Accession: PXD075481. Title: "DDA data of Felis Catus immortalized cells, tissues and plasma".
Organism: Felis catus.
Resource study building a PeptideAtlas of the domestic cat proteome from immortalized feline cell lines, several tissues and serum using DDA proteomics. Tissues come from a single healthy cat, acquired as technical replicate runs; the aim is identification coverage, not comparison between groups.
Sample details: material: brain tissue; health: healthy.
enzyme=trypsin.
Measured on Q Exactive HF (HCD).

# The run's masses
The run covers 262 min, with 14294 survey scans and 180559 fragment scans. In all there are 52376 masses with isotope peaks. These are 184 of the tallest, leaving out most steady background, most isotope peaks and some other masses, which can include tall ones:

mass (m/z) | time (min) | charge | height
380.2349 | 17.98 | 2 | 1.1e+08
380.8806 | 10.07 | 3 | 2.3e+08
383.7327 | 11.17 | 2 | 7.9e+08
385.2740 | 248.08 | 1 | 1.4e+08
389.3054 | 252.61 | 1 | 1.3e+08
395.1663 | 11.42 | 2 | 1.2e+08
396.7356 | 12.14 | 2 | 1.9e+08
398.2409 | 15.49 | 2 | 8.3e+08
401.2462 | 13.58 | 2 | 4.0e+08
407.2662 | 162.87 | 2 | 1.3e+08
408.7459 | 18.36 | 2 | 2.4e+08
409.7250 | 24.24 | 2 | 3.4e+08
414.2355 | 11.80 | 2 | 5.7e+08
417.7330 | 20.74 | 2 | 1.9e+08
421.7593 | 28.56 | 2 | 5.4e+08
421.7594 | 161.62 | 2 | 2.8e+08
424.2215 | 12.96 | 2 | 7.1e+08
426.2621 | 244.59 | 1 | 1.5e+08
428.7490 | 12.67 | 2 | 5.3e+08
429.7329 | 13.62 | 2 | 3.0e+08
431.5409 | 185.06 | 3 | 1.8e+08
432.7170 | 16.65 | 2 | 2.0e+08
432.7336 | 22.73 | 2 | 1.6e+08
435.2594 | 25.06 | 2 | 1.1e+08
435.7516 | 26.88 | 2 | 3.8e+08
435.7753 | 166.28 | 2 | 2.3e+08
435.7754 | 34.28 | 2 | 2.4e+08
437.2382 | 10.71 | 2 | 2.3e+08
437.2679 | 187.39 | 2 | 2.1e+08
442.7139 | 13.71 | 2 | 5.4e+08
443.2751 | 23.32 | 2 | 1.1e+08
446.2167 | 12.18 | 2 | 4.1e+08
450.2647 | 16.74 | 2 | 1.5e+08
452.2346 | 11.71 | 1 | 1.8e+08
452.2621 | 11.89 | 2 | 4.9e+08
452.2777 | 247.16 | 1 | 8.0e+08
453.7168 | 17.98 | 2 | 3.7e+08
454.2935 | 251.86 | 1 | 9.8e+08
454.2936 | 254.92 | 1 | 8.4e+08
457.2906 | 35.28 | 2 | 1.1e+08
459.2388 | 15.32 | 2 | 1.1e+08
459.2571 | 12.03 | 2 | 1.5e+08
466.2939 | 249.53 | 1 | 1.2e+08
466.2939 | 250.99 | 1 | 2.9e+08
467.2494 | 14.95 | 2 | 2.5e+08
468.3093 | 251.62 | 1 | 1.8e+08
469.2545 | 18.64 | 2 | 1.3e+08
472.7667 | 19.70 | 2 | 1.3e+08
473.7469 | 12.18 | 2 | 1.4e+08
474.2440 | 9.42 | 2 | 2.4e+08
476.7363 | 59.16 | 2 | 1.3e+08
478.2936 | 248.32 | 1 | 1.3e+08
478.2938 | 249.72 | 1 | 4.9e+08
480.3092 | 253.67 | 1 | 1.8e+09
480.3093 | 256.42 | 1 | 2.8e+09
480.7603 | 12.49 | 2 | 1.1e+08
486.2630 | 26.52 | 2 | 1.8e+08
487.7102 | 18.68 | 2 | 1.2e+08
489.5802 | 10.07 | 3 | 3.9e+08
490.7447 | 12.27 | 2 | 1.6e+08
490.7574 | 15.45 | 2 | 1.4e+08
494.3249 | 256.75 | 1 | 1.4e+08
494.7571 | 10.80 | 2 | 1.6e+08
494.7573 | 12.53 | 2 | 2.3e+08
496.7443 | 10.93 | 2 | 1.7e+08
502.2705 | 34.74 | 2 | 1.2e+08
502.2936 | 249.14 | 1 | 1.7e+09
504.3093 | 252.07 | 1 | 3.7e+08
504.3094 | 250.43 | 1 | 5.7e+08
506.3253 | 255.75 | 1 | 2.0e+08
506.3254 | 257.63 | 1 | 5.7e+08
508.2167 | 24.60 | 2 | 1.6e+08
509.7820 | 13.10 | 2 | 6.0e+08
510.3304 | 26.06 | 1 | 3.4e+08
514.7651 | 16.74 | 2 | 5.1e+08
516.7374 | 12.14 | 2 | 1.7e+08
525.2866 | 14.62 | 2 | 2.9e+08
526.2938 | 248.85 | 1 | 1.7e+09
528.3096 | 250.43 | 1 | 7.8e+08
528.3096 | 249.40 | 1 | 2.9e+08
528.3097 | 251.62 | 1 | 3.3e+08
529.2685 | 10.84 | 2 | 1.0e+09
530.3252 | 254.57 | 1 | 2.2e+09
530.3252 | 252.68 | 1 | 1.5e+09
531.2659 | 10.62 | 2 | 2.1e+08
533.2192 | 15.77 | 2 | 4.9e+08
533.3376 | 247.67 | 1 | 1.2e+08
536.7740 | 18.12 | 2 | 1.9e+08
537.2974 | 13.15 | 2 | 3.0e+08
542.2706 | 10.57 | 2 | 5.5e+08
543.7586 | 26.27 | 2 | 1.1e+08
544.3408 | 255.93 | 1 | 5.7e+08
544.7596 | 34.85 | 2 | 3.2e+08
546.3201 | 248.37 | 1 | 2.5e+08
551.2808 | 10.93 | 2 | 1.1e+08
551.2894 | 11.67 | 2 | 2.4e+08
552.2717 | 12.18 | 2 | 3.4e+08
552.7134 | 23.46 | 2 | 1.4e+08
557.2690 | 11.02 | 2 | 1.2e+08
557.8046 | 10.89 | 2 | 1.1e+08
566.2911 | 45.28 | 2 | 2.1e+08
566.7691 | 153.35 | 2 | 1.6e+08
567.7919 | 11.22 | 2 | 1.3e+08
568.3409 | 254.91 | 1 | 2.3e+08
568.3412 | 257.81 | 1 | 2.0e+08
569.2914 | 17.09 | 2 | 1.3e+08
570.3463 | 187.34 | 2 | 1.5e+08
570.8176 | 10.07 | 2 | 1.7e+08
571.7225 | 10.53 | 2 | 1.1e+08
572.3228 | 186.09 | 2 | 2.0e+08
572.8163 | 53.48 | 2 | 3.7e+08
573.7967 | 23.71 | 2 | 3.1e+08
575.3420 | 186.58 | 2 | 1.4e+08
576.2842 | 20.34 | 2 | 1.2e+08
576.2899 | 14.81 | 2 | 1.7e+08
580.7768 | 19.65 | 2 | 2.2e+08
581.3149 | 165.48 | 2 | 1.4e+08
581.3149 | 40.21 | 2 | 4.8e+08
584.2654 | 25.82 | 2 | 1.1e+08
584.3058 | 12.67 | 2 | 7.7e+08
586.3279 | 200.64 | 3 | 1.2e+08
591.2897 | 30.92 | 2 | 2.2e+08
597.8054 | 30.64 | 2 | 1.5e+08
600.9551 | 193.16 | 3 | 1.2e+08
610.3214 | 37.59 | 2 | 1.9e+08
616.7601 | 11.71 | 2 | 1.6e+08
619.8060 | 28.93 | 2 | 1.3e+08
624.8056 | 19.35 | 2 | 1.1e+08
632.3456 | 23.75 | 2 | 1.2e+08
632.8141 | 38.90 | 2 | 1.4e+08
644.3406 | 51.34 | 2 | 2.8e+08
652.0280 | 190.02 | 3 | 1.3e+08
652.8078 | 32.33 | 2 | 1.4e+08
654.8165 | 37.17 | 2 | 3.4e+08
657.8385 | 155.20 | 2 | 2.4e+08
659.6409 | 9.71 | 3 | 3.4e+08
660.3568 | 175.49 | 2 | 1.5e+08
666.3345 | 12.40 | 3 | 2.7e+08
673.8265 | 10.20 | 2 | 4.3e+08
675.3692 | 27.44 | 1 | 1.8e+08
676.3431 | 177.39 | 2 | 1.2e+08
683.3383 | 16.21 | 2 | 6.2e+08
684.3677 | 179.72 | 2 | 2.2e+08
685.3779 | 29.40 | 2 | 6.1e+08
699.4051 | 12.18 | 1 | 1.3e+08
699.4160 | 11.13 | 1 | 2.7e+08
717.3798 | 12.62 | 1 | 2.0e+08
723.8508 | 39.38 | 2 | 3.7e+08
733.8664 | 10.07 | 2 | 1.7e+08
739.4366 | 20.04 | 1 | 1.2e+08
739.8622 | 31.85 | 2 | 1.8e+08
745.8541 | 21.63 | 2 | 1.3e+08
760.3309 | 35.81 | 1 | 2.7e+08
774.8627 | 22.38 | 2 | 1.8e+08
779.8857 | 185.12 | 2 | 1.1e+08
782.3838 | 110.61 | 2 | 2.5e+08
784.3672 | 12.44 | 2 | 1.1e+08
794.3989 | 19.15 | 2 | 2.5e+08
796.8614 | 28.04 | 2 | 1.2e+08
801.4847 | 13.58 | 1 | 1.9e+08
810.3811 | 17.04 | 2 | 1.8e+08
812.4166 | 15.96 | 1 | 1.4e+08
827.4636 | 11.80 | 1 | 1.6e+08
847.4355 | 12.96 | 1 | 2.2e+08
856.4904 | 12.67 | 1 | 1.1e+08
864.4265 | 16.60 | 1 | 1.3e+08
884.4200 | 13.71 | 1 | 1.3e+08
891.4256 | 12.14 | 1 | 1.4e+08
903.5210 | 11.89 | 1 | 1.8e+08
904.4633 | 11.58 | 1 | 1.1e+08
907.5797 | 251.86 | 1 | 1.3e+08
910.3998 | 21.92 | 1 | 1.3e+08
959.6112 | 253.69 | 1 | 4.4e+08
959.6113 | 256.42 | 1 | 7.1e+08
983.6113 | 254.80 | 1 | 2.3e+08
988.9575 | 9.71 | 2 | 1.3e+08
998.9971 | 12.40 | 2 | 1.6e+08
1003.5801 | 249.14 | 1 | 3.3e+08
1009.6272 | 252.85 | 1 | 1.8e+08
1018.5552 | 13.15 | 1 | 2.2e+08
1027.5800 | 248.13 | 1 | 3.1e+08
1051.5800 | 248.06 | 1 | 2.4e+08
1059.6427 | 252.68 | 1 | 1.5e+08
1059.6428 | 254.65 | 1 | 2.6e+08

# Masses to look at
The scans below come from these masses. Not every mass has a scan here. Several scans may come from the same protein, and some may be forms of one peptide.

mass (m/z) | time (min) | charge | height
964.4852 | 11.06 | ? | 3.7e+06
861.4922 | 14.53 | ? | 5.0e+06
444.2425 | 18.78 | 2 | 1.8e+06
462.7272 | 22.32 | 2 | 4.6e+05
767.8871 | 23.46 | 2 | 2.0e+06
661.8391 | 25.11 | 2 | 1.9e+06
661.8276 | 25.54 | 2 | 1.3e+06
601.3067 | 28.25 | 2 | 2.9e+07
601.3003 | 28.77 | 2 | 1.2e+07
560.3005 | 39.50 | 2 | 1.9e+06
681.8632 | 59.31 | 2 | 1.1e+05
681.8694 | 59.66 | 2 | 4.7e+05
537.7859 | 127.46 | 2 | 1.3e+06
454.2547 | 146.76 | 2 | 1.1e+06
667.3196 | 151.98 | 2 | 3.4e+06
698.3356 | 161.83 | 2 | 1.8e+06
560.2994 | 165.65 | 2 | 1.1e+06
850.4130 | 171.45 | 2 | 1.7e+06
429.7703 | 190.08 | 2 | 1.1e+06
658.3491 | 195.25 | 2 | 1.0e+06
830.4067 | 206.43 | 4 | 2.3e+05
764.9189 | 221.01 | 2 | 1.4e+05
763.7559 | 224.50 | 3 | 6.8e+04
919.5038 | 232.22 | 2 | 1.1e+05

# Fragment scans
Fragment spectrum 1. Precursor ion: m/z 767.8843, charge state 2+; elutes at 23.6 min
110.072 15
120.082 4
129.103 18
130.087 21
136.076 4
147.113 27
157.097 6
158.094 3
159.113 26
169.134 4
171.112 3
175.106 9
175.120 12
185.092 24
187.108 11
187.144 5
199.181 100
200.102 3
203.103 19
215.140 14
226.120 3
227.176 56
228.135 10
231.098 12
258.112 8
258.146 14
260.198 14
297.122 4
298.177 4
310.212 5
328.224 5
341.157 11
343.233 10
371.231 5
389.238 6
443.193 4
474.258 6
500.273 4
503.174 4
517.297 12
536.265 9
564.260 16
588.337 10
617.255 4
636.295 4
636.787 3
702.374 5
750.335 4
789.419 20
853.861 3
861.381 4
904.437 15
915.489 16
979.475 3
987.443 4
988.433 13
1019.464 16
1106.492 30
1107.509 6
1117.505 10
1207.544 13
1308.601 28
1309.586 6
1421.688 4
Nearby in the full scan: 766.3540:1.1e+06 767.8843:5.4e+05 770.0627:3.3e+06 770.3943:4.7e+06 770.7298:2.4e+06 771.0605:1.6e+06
Peak identities: 147.113 (y1), 260.198 (y2), 389.238 (y3), 517.297 (y4), 588.337 (y5), 702.374 (y6), 789.419 (y7), 904.437 (y8), 1019.464 (y9), 1106.492 (y10), 1207.544 (y11), 1308.601 (y12), 1421.688 (y13), 227.176 (b2), 328.224 (b3), 129.103 (y1-H2O), 130.087 (y1-NH3), 371.231 (y3-H2O), 500.273 (y4-NH3), 310.212 (b3-H2O), 199.181 (a2), 175.106 (int(TT-CO)), 185.092 (int(TT-H2O)), 187.144 (int(LT-CO)), 200.102 (int(AQ)), 203.103 (int(TT)), 215.140 (int(LT)), 443.193 (int(NAQE))
Candidates, best first:
1) ILTTSDDSNAQEIK | very high, 99%

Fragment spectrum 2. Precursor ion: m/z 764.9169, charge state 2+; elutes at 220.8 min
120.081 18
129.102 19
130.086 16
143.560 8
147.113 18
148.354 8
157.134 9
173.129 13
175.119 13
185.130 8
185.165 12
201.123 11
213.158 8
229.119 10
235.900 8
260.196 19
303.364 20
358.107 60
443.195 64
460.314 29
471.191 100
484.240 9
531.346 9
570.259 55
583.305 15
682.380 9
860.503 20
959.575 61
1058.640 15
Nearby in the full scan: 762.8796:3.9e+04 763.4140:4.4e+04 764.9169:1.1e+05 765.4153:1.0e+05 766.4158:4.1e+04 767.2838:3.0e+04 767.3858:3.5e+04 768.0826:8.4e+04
Peak identities: 147.113 (y1), 260.196 (y2), 460.314 (y4), 531.346 (y5), 860.503 (y8), 959.575 (y9), 1058.640 (y10), 358.107 (b3), 471.191 (b4), 570.259 (b5), 129.102 (y1-H2O), 130.086 (y1-NH3), 443.195 (a4), 173.129 (int(TV-CO)), 185.165 (int(LV-CO)), 201.123 (int(TV)), 213.158 (int(LV)), 229.119 (int(DL))
Candidates, best first:
1) C[+39.9949]VDLVVSELATVIK | moderate, 70%

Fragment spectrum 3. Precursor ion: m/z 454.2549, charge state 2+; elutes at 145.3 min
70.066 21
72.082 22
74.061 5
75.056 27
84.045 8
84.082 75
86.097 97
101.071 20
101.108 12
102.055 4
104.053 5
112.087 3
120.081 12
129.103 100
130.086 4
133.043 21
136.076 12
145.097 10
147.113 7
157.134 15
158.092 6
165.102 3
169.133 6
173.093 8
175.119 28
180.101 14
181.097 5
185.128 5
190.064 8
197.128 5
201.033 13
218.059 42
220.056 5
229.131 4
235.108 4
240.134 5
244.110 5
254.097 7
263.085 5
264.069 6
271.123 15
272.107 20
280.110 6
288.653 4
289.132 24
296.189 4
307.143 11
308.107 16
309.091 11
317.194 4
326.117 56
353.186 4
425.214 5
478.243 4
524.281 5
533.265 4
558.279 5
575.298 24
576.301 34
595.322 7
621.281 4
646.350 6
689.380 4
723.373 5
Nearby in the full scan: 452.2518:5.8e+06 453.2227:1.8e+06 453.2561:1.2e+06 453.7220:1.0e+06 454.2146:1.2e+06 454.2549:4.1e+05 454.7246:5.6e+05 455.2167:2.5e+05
Peak identities: 175.119 (y1), 425.214 (y3), 524.281 (y4), 595.322 (y5), 723.373 (y6), 185.128 (b2), 646.350 (b6), 158.092 (y1-NH3), 353.186 (y6-H2O^2), 157.134 (a2), 72.082 (immonium V), 84.045 (immonium Q-NH3), 86.097 (immonium L/I), 101.071 (immonium Q), 112.087 (immonium R-NH3), 136.076 (immonium Y)
Candidates, best first:
1) ALQAVYSR | very high, 99%

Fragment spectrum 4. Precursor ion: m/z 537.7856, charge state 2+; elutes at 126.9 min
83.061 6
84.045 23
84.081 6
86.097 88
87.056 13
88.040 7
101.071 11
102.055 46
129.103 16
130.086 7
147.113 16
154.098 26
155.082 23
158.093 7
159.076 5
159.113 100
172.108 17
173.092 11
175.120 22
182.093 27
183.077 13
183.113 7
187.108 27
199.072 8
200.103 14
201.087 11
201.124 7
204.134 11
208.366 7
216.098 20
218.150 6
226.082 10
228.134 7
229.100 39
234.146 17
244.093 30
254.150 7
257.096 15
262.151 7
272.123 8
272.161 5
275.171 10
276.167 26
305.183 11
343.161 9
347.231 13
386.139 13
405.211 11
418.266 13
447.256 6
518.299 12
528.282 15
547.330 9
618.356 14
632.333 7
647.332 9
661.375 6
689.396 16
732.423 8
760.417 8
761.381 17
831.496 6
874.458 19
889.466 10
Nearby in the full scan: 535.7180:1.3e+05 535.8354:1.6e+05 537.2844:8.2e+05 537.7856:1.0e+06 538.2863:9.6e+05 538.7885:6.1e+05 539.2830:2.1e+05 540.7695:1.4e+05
Peak identities: 147.113 (y1), 204.134 (y2), 275.171 (y3), 447.256 (y5), 732.423 (y8), 831.496 (y9), 244.093 (b2), 343.161 (b3), 129.103 (y1-H2O), 130.086 (y1-NH3), 187.108 (y2-NH3), 272.161 (y6-NH3^2), 226.082 (b2-H2O), 87.056 (a1), 216.098 (a2), 84.045 (immonium E-H2O), 84.081 (immonium K-NH3), 86.097 (immonium L/I), 102.055 (immonium E)
Candidates, best first:
1) NEVATLTAAGK | high, 90%
Likely also present: QALNEIETR [z=2] - 175.120 (y1), 200.103 (b2), 276.167 (y2), 405.211 (y3), 647.332 (y5), 761.381 (y6), 874.458 (y7)

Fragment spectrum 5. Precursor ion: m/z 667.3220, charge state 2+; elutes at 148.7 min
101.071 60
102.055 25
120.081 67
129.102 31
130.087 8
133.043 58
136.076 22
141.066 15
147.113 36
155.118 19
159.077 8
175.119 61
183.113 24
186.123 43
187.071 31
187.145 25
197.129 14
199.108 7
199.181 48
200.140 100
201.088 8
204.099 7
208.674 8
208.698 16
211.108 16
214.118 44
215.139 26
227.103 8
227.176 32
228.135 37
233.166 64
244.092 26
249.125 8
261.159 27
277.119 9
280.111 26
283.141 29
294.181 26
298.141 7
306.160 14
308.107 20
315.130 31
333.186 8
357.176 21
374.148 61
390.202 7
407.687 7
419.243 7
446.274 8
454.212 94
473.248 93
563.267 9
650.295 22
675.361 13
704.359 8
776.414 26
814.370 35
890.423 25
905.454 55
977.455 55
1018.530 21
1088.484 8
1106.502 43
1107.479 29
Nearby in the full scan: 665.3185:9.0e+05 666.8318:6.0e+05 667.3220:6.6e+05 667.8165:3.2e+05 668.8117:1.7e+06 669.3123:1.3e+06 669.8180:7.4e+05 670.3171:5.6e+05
Peak identities: 175.119 (y1), 333.186 (y3), 446.274 (y4), 704.359 (y6), 890.423 (y8), 977.455 (y9), 1106.502 (y10), 228.135 (b2), 357.176 (b3), 1088.484 (y10-H2O), 211.108 (b2-NH3), 200.140 (a2), 102.055 (immonium E)
Candidates, best first:
1) NLESGEEELASR | very high, 99%
Likely also present: ADQIETQQLMR [z=2] - 187.071 (b2), 306.160 (y2), 315.130 (b3), 419.243 (y3), 675.361 (y5), 776.414 (y6), 905.454 (y7)

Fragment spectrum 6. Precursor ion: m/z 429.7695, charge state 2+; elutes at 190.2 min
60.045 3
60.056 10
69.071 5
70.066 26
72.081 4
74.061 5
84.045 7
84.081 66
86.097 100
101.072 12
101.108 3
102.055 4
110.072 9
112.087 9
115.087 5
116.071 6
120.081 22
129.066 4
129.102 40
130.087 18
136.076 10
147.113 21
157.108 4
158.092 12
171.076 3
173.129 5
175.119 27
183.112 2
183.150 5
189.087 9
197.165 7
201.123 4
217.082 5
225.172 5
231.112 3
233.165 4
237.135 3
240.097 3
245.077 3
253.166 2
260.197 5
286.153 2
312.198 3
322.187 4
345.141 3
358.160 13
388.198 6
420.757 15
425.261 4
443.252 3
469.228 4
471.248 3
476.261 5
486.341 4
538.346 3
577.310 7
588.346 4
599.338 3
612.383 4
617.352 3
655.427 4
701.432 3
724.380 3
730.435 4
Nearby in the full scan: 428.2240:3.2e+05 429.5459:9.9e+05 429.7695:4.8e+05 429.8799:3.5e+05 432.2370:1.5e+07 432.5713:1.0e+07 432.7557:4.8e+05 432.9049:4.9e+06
Peak identities: 147.113 (y1), 260.197 (y2), 617.352 (y5), 730.435 (y6), 599.338 (b5), 129.102 (y1-H2O), 130.087 (y1-NH3), 469.228 (b4-NH3), 101.108 (a1), 358.160 (int(IED)), 471.248 (int(IEDL)), 84.045 (immonium E-H2O), 84.081 (immonium K-NH3), 86.097 (immonium L/I), 102.055 (immonium E)
Candidates, best first:
1) KIEDLIK | high, 85%
2) KLEIDLK | very low, 10%

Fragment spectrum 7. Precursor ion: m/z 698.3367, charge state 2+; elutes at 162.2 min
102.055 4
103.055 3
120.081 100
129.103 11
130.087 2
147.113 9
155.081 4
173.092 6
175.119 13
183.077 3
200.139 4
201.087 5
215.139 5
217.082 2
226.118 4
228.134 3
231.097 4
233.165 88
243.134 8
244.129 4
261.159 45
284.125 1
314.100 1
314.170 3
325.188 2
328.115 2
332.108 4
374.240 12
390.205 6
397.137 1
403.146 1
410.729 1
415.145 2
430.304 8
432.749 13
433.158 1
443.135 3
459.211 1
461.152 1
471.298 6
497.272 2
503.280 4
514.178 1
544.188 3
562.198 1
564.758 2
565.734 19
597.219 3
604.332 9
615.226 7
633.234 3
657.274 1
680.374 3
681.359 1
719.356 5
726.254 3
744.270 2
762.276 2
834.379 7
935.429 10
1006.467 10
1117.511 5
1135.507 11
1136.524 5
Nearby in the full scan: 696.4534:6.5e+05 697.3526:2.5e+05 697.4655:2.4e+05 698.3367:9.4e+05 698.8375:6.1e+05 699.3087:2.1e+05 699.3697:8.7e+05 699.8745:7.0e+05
Peak identities: 147.113 (y1), 374.240 (y3), 503.280 (y4), 604.332 (y5), 719.356 (y6), 834.379 (y7), 935.429 (y8), 1006.467 (y9), 261.159 (b2), 390.205 (b3), 1135.507 (b10), 129.103 (y1-H2O), 130.087 (y1-NH3), 244.129 (y2-NH3), 459.211 (y8-H2O^2), 1117.511 (b10-H2O), 233.165 (a2), 155.081 (int(AT-H2O)), 173.092 (int(AT)), 183.077 (int(EA-H2O)), 200.139 (int(LN-CO)), 201.087 (int(EA)), 215.139 (int(LE-CO)), 217.082 (int(TD)), 228.134 (int(LN)), 231.097 (int(TE)), 243.134 (int(LE)), 314.100 (int(TDD-H2O)), 314.170 (int(LEA)), 332.108 (int(TDD)), 403.146 (int(ATDD)), 433.158 (int(TDDT)), 461.152 (int(DDTE)), 102.055 (immonium E), 120.081 (immonium F)
Candidates, best first:
1) FLEATDDTELNK | very high, 99%

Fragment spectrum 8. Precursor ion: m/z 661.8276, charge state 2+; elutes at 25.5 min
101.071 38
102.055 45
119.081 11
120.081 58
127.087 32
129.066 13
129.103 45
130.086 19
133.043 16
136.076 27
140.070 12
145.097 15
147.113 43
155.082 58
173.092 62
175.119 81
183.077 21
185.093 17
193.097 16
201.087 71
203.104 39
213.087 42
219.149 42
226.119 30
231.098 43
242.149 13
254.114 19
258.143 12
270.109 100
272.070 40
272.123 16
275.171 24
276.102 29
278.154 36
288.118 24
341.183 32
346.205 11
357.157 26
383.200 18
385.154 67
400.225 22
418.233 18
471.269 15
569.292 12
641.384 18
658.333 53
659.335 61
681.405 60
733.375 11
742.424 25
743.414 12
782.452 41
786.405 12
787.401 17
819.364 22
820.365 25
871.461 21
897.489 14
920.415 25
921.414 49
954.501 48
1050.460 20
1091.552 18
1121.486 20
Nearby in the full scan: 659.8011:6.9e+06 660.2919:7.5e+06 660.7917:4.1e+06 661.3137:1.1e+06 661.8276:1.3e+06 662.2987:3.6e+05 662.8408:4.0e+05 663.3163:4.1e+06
Peak identities: 175.119 (y1), 681.405 (y7), 782.452 (y8), 954.501 (y10), 155.082 (b2), 270.109 (b3), 127.087 (a2), 242.149 (int(AVA)), 272.123 (int(DVG))
Candidates, best first:
1) GPDVGDTPAPAVAR | high, 90%

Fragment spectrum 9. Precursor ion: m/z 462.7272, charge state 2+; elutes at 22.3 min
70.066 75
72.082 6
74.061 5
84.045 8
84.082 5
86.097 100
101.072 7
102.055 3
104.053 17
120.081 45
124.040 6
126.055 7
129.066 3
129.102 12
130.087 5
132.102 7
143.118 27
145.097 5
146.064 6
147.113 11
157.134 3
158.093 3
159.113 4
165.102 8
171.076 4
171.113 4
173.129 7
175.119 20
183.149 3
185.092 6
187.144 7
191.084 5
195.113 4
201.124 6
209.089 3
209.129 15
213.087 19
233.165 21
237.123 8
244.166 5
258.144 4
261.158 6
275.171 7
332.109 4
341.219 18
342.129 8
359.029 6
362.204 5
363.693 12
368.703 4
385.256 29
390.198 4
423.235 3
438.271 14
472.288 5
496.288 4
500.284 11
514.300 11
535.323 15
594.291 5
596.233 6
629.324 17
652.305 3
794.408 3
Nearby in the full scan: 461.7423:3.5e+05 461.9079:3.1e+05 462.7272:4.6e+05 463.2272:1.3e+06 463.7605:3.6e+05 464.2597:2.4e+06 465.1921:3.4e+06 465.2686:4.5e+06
Peak identities: 175.119 (y1), 385.256 (y3), 514.300 (y4), 629.324 (y5), 363.693 (y6^2), 158.093 (y1-NH3), 496.288 (y4-H2O), 84.045 (a1), 171.076 (a2), 342.129 (int(PDE)), 70.066 (immonium P), 86.097 (immonium L/I), 101.072 (immonium Q), 102.055 (immonium E)
Candidates, best first:
1) [-17.0265]-QSPDEPLR | very high, 99%

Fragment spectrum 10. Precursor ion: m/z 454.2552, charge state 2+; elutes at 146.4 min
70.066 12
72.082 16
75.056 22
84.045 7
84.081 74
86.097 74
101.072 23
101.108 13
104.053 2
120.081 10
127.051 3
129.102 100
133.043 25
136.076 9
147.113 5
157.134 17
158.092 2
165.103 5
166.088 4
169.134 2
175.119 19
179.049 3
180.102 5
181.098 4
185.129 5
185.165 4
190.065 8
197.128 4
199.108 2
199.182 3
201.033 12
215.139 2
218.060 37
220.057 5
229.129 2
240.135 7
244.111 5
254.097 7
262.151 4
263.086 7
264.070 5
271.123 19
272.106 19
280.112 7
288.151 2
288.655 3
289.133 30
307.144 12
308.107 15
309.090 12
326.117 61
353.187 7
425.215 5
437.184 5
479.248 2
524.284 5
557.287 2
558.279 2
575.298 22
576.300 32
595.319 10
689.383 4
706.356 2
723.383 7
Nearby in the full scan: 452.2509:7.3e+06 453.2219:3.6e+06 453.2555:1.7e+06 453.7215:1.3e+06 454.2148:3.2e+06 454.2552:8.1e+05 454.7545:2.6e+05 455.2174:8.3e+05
The same precursor as scan 3. Recurring here: that scan's b2, y1, y3, y4, y5 and y6.
Peak identities: 175.119 (y1), 262.151 (y2), 425.215 (y3), 524.284 (y4), 595.319 (y5), 723.383 (y6), 185.129 (b2), 158.092 (y1-NH3), 706.356 (y6-NH3), 353.187 (y6-H2O^2), 157.134 (a2), 72.082 (immonium V), 84.045 (immonium Q-NH3), 86.097 (immonium L/I), 101.072 (immonium Q), 136.076 (immonium Y)
Candidates, best first:
1) ALQAVYSR | very high, 99%

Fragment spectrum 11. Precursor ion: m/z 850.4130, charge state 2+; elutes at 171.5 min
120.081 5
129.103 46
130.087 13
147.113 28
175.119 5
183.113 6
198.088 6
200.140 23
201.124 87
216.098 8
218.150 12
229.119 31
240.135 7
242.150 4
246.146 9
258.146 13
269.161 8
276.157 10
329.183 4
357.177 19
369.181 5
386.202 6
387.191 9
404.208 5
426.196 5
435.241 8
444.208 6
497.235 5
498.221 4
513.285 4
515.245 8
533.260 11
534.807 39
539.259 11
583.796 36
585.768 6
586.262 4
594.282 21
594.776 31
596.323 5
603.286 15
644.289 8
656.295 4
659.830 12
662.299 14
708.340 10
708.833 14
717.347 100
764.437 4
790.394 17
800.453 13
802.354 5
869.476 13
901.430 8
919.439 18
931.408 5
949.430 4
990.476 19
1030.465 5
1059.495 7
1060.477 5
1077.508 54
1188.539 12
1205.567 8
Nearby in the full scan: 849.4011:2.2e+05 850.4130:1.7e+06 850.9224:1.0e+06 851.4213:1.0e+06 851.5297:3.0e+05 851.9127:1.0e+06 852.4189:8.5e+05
Peak identities: none
Candidates, best first: no reliable match

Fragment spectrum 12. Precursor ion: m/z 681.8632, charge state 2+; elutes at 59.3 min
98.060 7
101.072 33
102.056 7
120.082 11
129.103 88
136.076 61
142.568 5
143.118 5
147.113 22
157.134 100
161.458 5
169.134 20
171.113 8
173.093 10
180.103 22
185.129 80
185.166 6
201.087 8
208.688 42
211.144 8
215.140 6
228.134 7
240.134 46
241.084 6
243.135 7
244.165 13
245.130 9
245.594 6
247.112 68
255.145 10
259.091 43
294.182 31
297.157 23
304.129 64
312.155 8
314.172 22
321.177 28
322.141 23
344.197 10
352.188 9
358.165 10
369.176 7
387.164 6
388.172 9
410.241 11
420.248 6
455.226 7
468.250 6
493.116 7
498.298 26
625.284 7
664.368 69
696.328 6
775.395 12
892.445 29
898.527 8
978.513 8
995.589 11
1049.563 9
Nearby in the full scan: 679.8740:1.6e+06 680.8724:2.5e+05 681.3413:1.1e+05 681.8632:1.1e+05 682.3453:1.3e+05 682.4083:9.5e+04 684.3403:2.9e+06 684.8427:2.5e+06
Peak identities: 147.113 (y1), 321.177 (y3), 420.248 (y4), 664.368 (y6), 1049.563 (y10), 185.129 (b2), 314.172 (b3), 129.103 (y1-H2O), 775.395 (y7-NH3), 157.134 (a2), 344.197 (int(PFV)), 101.072 (immonium Q), 102.056 (immonium E), 120.082 (immonium F)
Candidates, best first:
1) ALEASVQPFVSSK | very high, 99%

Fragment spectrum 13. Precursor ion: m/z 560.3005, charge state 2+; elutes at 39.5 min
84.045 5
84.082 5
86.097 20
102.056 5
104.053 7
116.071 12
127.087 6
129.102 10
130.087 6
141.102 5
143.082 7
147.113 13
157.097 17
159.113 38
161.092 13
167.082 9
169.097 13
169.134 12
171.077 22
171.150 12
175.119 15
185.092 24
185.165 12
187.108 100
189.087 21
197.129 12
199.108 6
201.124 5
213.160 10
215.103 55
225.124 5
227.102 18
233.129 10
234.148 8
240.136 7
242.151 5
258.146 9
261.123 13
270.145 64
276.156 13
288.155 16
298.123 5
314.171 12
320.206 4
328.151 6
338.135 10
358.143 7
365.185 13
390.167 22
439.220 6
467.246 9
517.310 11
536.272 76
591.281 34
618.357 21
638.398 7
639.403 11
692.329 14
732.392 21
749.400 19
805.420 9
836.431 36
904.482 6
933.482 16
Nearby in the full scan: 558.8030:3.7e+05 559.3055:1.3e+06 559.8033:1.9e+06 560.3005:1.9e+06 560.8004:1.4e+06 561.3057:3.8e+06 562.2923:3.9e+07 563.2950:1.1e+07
Peak identities: 175.119 (y1), 517.310 (y5), 618.357 (y6), 749.400 (y7), 836.431 (y8), 933.482 (y9), 467.246 (y9^2), 187.108 (b2), 169.097 (b2-H2O), 159.113 (a2), 86.097 (immonium L/I), 104.053 (immonium M)
Candidates, best first:
1) SVPSMTSAALR | very high, 99%
Likely also present: DVVLTPEMSK [z=2] - 147.113 (y1), 215.103 (b2), 234.148 (y2), 314.171 (b3), 365.185 (y3), 591.281 (y5), 692.329 (y6), 904.482 (y8)

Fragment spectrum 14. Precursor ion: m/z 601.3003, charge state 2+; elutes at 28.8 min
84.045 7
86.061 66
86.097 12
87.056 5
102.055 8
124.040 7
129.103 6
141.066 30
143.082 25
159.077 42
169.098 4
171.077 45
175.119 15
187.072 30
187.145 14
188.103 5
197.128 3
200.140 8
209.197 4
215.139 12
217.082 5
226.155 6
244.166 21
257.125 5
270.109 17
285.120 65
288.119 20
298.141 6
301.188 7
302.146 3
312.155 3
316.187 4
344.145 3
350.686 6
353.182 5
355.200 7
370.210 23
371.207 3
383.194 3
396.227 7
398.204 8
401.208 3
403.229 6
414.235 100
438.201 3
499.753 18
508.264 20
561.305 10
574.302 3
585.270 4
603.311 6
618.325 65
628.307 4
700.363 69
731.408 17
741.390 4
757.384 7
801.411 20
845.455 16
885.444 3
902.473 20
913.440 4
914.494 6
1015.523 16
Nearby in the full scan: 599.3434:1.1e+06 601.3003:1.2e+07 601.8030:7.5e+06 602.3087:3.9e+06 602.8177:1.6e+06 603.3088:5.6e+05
Peak identities: 175.119 (y1), 403.229 (y3), 603.311 (y5), 700.363 (y6), 350.686 (y6^2), 801.411 (y7), 914.494 (y8), 187.072 (b2), 288.119 (b3), 401.208 (b4), 270.109 (b3-H2O), 383.194 (b4-H2O), 159.077 (a2), 298.141 (int(PAE)), 316.187 (int(TLT)), 84.045 (immonium E-H2O), 86.097 (immonium L/I), 102.055 (immonium E)
Candidates, best first:
1) ADTLTPAEVER | high, 90%

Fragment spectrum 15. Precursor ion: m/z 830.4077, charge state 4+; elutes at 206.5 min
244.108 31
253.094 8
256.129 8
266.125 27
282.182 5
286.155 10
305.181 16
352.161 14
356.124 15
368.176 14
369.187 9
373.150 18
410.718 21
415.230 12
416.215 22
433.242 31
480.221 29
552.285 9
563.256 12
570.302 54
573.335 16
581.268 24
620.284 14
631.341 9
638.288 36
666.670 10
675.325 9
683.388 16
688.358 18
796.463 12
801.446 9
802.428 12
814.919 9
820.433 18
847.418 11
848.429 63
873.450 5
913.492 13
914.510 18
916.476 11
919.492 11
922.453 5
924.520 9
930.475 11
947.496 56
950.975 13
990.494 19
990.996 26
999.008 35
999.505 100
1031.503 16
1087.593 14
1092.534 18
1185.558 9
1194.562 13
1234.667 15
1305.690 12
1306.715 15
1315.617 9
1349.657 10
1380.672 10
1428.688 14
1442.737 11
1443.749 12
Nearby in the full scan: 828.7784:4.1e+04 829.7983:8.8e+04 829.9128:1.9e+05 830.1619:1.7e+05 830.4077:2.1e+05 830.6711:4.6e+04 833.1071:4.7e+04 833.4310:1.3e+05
Peak identities: 573.335 (y5), 688.358 (y6), 801.446 (y7), 916.476 (y8), 1031.503 (y9), 1194.562 (y10), 1380.672 (y12)
Candidates, best first:
1) TEEKPIFSLDTVASAESMSVYDDIDADVLR isolated at M+2 | low, 60%

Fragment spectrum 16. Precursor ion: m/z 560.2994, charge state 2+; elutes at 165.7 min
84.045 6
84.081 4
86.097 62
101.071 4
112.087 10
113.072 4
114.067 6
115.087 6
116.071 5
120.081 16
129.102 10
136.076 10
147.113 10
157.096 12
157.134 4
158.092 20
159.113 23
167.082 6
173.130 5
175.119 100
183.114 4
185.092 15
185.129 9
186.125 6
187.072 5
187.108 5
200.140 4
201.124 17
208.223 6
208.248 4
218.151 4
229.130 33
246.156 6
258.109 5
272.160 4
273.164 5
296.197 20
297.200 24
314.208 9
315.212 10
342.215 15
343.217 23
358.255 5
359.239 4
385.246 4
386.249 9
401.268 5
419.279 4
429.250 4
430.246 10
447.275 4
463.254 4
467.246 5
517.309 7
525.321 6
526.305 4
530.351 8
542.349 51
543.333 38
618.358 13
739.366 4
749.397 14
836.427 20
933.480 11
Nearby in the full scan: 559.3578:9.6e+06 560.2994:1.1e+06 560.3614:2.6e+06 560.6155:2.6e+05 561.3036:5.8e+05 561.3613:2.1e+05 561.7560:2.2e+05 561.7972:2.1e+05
The same precursor as scan 13, but 126 min later. Shared peaks include scan 13's b2, y1, y5, y6, y7, y8, y9 and y9^2.
Peak identities: 175.119 (y1), 359.239 (y3), 517.309 (y5), 618.358 (y6), 749.397 (y7), 836.427 (y8), 933.480 (y9), 467.246 (y9^2), 187.108 (b2), 158.092 (y1-NH3), 342.215 (y3-NH3), 159.113 (a2), 86.097 (immonium L/I), 112.087 (immonium R-NH3)
Candidates, best first:
1) SVPSMTSAALR | very high, 98%

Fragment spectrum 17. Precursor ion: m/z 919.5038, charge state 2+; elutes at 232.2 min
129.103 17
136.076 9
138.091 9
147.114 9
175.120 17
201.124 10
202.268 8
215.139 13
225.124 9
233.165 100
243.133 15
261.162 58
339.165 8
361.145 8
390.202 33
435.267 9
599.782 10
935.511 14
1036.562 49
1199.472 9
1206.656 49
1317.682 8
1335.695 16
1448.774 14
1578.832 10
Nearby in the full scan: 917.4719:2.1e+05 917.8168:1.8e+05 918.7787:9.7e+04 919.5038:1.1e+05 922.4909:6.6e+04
Peak identities: 175.120 (y1), 435.267 (y3), 935.511 (y7), 1036.562 (y8), 1206.656 (y10), 1335.695 (y11), 1448.774 (y12), 261.162 (b2), 390.202 (b3), 1317.682 (y11-H2O), 233.165 (a2), 215.139 (int(LT)), 225.124 (int(IE-H2O)), 243.133 (int(IE))
Candidates, best first:
1) FIELEGLTC[+57.0215]LLNFLR | very high, 99%

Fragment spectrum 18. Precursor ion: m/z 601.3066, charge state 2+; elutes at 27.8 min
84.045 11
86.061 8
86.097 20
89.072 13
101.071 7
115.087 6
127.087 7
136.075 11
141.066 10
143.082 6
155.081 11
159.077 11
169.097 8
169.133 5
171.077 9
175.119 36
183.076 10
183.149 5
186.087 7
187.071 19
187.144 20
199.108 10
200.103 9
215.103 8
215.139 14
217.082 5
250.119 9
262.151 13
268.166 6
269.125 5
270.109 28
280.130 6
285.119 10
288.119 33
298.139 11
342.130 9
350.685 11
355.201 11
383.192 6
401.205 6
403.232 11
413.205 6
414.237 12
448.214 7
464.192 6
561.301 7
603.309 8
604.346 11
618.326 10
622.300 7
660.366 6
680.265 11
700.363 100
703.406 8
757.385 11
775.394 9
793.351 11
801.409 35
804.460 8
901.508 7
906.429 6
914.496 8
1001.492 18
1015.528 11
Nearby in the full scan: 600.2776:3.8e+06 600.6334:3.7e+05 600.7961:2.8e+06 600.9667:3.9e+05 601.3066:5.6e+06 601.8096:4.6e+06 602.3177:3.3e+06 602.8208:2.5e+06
Same precursor as scan 14. Shared peaks include scan 14's b4, y1, y3, y5, y6, y6^2, y7 and y8.
Peak identities: 175.119 (y1), 403.232 (y3), 603.309 (y5), 700.363 (y6), 350.685 (y6^2), 801.409 (y7), 914.496 (y8), 187.071 (b2), 288.119 (b3), 401.205 (b4), 270.109 (b3-H2O), 383.192 (b4-H2O), 159.077 (a2), 169.097 (int(PA)), 187.144 (int(TL-CO)), 199.108 (int(TP)), 215.139 (int(TL)), 217.082 (int(DT)), 280.130 (int(PAE-H2O)), 298.139 (int(PAE)), 84.045 (immonium E-H2O), 86.097 (immonium L/I)
Candidates, best first:
1) ADTLTPAEVER | very high, 99%
Likely also present: AQPEDVISEGR [z=2] - 200.103 (b2), 448.214 (y4), 561.301 (y5), 660.366 (y6), 775.394 (y7), 1001.492 (y9)

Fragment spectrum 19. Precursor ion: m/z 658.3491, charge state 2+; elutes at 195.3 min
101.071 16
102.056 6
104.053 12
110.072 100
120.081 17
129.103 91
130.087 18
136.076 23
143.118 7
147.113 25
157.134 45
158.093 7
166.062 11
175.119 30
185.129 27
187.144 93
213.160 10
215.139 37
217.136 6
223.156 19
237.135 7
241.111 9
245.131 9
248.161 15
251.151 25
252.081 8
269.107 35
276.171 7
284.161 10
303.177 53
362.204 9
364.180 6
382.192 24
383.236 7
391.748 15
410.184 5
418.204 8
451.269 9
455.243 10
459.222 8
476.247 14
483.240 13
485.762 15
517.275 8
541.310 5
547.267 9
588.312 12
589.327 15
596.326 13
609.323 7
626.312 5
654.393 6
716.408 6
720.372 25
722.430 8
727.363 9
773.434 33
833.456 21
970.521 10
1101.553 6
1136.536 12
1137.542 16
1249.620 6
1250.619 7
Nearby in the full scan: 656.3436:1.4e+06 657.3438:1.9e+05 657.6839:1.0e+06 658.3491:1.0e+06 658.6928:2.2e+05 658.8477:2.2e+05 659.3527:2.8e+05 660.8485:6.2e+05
Peak identities: 147.113 (y1), 248.161 (y2), 362.204 (y3), 476.247 (y4), 589.327 (y5), 720.372 (y6), 833.456 (y7), 970.521 (y8), 485.762 (y8^2), 1101.553 (y9), 215.139 (b2), 483.240 (b4), 596.326 (b5), 727.363 (b6), 129.103 (y1-H2O), 130.087 (y1-NH3), 459.222 (y4-NH3), 187.144 (a2), 455.243 (a4), 382.192 (int(IMH)), 104.053 (immonium M), 110.072 (immonium H)
Candidates, best first:
1) TIMHLMINNTK | very high, 99%

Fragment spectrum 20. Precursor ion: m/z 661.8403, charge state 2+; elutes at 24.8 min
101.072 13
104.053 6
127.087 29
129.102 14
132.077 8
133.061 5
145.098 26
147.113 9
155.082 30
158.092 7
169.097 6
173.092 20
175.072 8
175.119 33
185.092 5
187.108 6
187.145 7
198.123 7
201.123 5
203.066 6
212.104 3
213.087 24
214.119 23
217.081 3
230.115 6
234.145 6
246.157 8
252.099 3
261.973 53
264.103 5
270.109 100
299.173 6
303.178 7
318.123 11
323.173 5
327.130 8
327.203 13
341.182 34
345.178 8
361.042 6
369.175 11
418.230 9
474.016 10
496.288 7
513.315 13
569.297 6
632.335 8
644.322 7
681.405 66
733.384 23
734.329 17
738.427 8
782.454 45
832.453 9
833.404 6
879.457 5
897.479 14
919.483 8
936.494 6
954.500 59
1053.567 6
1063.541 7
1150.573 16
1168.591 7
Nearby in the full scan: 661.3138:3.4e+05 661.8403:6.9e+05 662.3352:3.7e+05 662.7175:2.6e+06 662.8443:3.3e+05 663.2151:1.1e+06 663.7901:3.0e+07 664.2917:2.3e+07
The same precursor as scan 8. The peaks in common include scan 8's b2, b3, y1, y7, y8 and y10.
Peak identities: 175.119 (y1), 246.157 (y2), 513.315 (y5), 681.405 (y7), 782.454 (y8), 897.479 (y9), 954.500 (y10), 1053.567 (y11), 1168.591 (y12), 155.082 (b2), 270.109 (b3), 369.175 (b4), 158.092 (y1-NH3), 496.288 (y5-NH3), 936.494 (y10-H2O), 252.099 (b3-H2O), 127.087 (a2), 341.182 (a4), 169.097 (int(PA)), 185.092 (int(PD-CO)), 213.087 (int(PD)), 217.081 (int(DT))
Candidates, best first:
1) GPDVGDTPAPAVAR | very high, 99%
Likely also present: TASGSSVTSLEGAR [z=2] - 173.092 (b2), 303.178 (y3), 632.335 (y6), 733.384 (y7), 832.453 (y8), 919.483 (y9), 1063.541 (y11), 1150.573 (y12)

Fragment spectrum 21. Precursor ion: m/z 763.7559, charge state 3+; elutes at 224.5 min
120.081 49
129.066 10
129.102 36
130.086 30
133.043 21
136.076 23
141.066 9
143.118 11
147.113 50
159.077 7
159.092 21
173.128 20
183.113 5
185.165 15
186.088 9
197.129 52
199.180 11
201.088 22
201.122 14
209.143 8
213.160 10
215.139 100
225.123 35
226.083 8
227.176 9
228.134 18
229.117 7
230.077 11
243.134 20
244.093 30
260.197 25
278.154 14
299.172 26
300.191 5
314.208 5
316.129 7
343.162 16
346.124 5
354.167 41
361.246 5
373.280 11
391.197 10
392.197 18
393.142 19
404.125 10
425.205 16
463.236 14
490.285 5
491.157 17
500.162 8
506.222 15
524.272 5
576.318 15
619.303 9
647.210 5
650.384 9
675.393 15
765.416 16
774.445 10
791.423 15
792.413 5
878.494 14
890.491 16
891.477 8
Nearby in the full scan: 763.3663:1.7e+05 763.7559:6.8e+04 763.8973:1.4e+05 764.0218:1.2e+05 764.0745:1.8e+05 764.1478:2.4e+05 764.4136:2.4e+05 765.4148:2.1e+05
Peak identities: 147.113 (y1), 260.197 (y2), 361.246 (y3), 490.285 (y4), 791.423 (y7), 890.491 (y8), 228.134 (b2), 299.172 (b3), 129.102 (y1-H2O), 130.086 (y1-NH3), 133.043 (immonium C(cam))
Candidates, best first:
1) INALTAASEAAC[+57.0215]LIVSVDETIK | high, 85%

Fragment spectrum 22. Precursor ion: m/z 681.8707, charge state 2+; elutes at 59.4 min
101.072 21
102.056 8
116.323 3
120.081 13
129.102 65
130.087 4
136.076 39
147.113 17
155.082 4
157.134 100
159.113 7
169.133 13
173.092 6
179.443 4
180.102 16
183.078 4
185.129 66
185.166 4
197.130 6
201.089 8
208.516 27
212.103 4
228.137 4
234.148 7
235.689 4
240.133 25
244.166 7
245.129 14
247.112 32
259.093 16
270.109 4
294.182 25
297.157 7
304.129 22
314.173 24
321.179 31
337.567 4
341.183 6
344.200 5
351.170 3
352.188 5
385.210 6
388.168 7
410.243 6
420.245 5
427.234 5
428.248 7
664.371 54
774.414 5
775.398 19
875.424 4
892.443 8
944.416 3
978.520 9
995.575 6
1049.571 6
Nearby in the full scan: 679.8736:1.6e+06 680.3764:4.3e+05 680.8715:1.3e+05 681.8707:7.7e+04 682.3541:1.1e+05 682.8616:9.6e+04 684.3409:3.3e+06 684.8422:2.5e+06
Same precursor as scan 12 and at about the same time. Recurring here: that scan's b2, b3, y1, y3, y4, y6 and y10.
Peak identities: 147.113 (y1), 234.148 (y2), 321.179 (y3), 420.245 (y4), 664.371 (y6), 978.520 (y9), 1049.571 (y10), 185.129 (b2), 314.173 (b3), 385.210 (b4), 129.102 (y1-H2O), 130.087 (y1-NH3), 774.414 (y7-H2O), 775.398 (y7-NH3), 157.134 (a2), 173.092 (int(EA-CO)), 183.078 (int(EA-H2O)), 201.089 (int(EA)), 228.137 (int(VQ)), 245.129 (int(PF)), 344.200 (int(PFV)), 101.072 (immonium Q), 102.056 (immonium E), 120.081 (immonium F)
Candidates, best first:
1) ALEASVQPFVSSK | very high, 99%

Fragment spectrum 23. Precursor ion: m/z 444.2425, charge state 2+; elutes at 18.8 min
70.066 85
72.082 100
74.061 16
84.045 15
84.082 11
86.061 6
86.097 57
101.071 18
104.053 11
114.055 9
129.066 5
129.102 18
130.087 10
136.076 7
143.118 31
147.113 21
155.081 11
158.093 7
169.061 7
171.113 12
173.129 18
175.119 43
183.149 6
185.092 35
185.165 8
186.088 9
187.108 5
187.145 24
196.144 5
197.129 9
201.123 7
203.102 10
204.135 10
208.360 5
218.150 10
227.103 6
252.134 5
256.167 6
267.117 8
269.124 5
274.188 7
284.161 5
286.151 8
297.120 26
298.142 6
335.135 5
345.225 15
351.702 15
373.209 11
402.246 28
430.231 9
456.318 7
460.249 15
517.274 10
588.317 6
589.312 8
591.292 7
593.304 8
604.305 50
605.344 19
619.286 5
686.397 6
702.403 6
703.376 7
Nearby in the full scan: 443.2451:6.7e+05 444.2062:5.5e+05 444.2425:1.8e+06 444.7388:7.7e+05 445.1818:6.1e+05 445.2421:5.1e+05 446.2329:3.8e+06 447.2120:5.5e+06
Peak identities: 175.119 (y1), 402.246 (y3), 517.274 (y4), 604.305 (y5), 703.376 (y6), 114.055 (b1), 185.092 (b2), 284.161 (b3), 158.093 (y1-NH3), 286.151 (y2-NH3), 86.061 (a1), 256.167 (a3), 72.082 (immonium V), 84.045 (immonium Q-NH3), 101.071 (immonium Q)
Candidates, best first:
1) [+42.0106]-AAVSDVQR | high, 90%

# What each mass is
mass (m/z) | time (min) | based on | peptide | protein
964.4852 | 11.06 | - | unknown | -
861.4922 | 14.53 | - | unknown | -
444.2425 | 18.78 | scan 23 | [+42.0106]-AAVSDVQR | DCTN3
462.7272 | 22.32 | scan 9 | [-17.0265]-QSPDEPLR | TARDBP
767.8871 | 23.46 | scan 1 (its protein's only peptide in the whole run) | ILTTSDDSNAQEIK | LDAH (rests on one peptide)
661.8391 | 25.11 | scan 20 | GPDVGDTPAPAVAR | WFS1
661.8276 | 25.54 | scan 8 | GPDVGDTPAPAVAR | WFS1
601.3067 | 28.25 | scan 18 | ADTLTPAEVER | Septin 4 (A0ABI7ZRM9)
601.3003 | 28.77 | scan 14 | ADTLTPAEVER | Septin 4 (A0ABI7ZRM9)
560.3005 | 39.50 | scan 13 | SVPSMTSAALR | NADP-dependent oxidoreductase domain-containing protein (A0ABI7ZPU9)
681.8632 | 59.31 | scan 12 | ALEASVQPFVSSK | MECR
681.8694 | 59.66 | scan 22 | ALEASVQPFVSSK | MECR
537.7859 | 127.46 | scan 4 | NEVATLTAAGK | ATP5F1C
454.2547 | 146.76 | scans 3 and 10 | ALQAVYSR | NADP-dependent oxidoreductase domain-containing protein (A0ABI7ZPU9)
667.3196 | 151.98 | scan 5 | NLESGEEELASR | PGAM5
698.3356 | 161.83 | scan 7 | FLEATDDTELNK | Septin 4 (A0ABI7ZRM9)
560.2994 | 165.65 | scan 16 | SVPSMTSAALR | NADP-dependent oxidoreductase domain-containing protein (A0ABI7ZPU9)
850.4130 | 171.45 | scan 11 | unknown | -
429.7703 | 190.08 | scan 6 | KIEDLIK | DCTN3
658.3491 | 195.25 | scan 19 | TIMHLMINNTK | DNM1
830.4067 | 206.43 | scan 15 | TEEKPIFSLDTVASAESMSVYDDIDADVLR isolated at M+2 (uncertain) | ATP5F1C, if the peptide is right
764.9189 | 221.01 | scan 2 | C[+39.9949]VDLVVSELATVIK (uncertain) | a variant or close relative of DNM1, if the peptide is right
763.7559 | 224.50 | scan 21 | INALTAASEAAC[+57.0215]LIVSVDETIK | CCT7
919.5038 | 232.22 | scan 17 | FIELEGLTC[+57.0215]LLNFLR | DAAM2

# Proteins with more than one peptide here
- Scans 3, 10, 13 and 16: 2 peptides of NADP-dependent oxidoreductase domain-containing protein (A0ABI7ZPU9). These scans cover residues 253-271 of its 333 residues.
- Scans 6 and 23: 2 peptides of Dynactin subunit 3 (DCTN3, A0ABI7XGW3). These scans cover residues 2-9 and 60-66 of its 186 residues.
- Scans 7, 14 and 18: 2 peptides of Septin 4 (A0ABI7ZRM9). These scans cover residues 584-595 and 850-860 of its 1037 residues.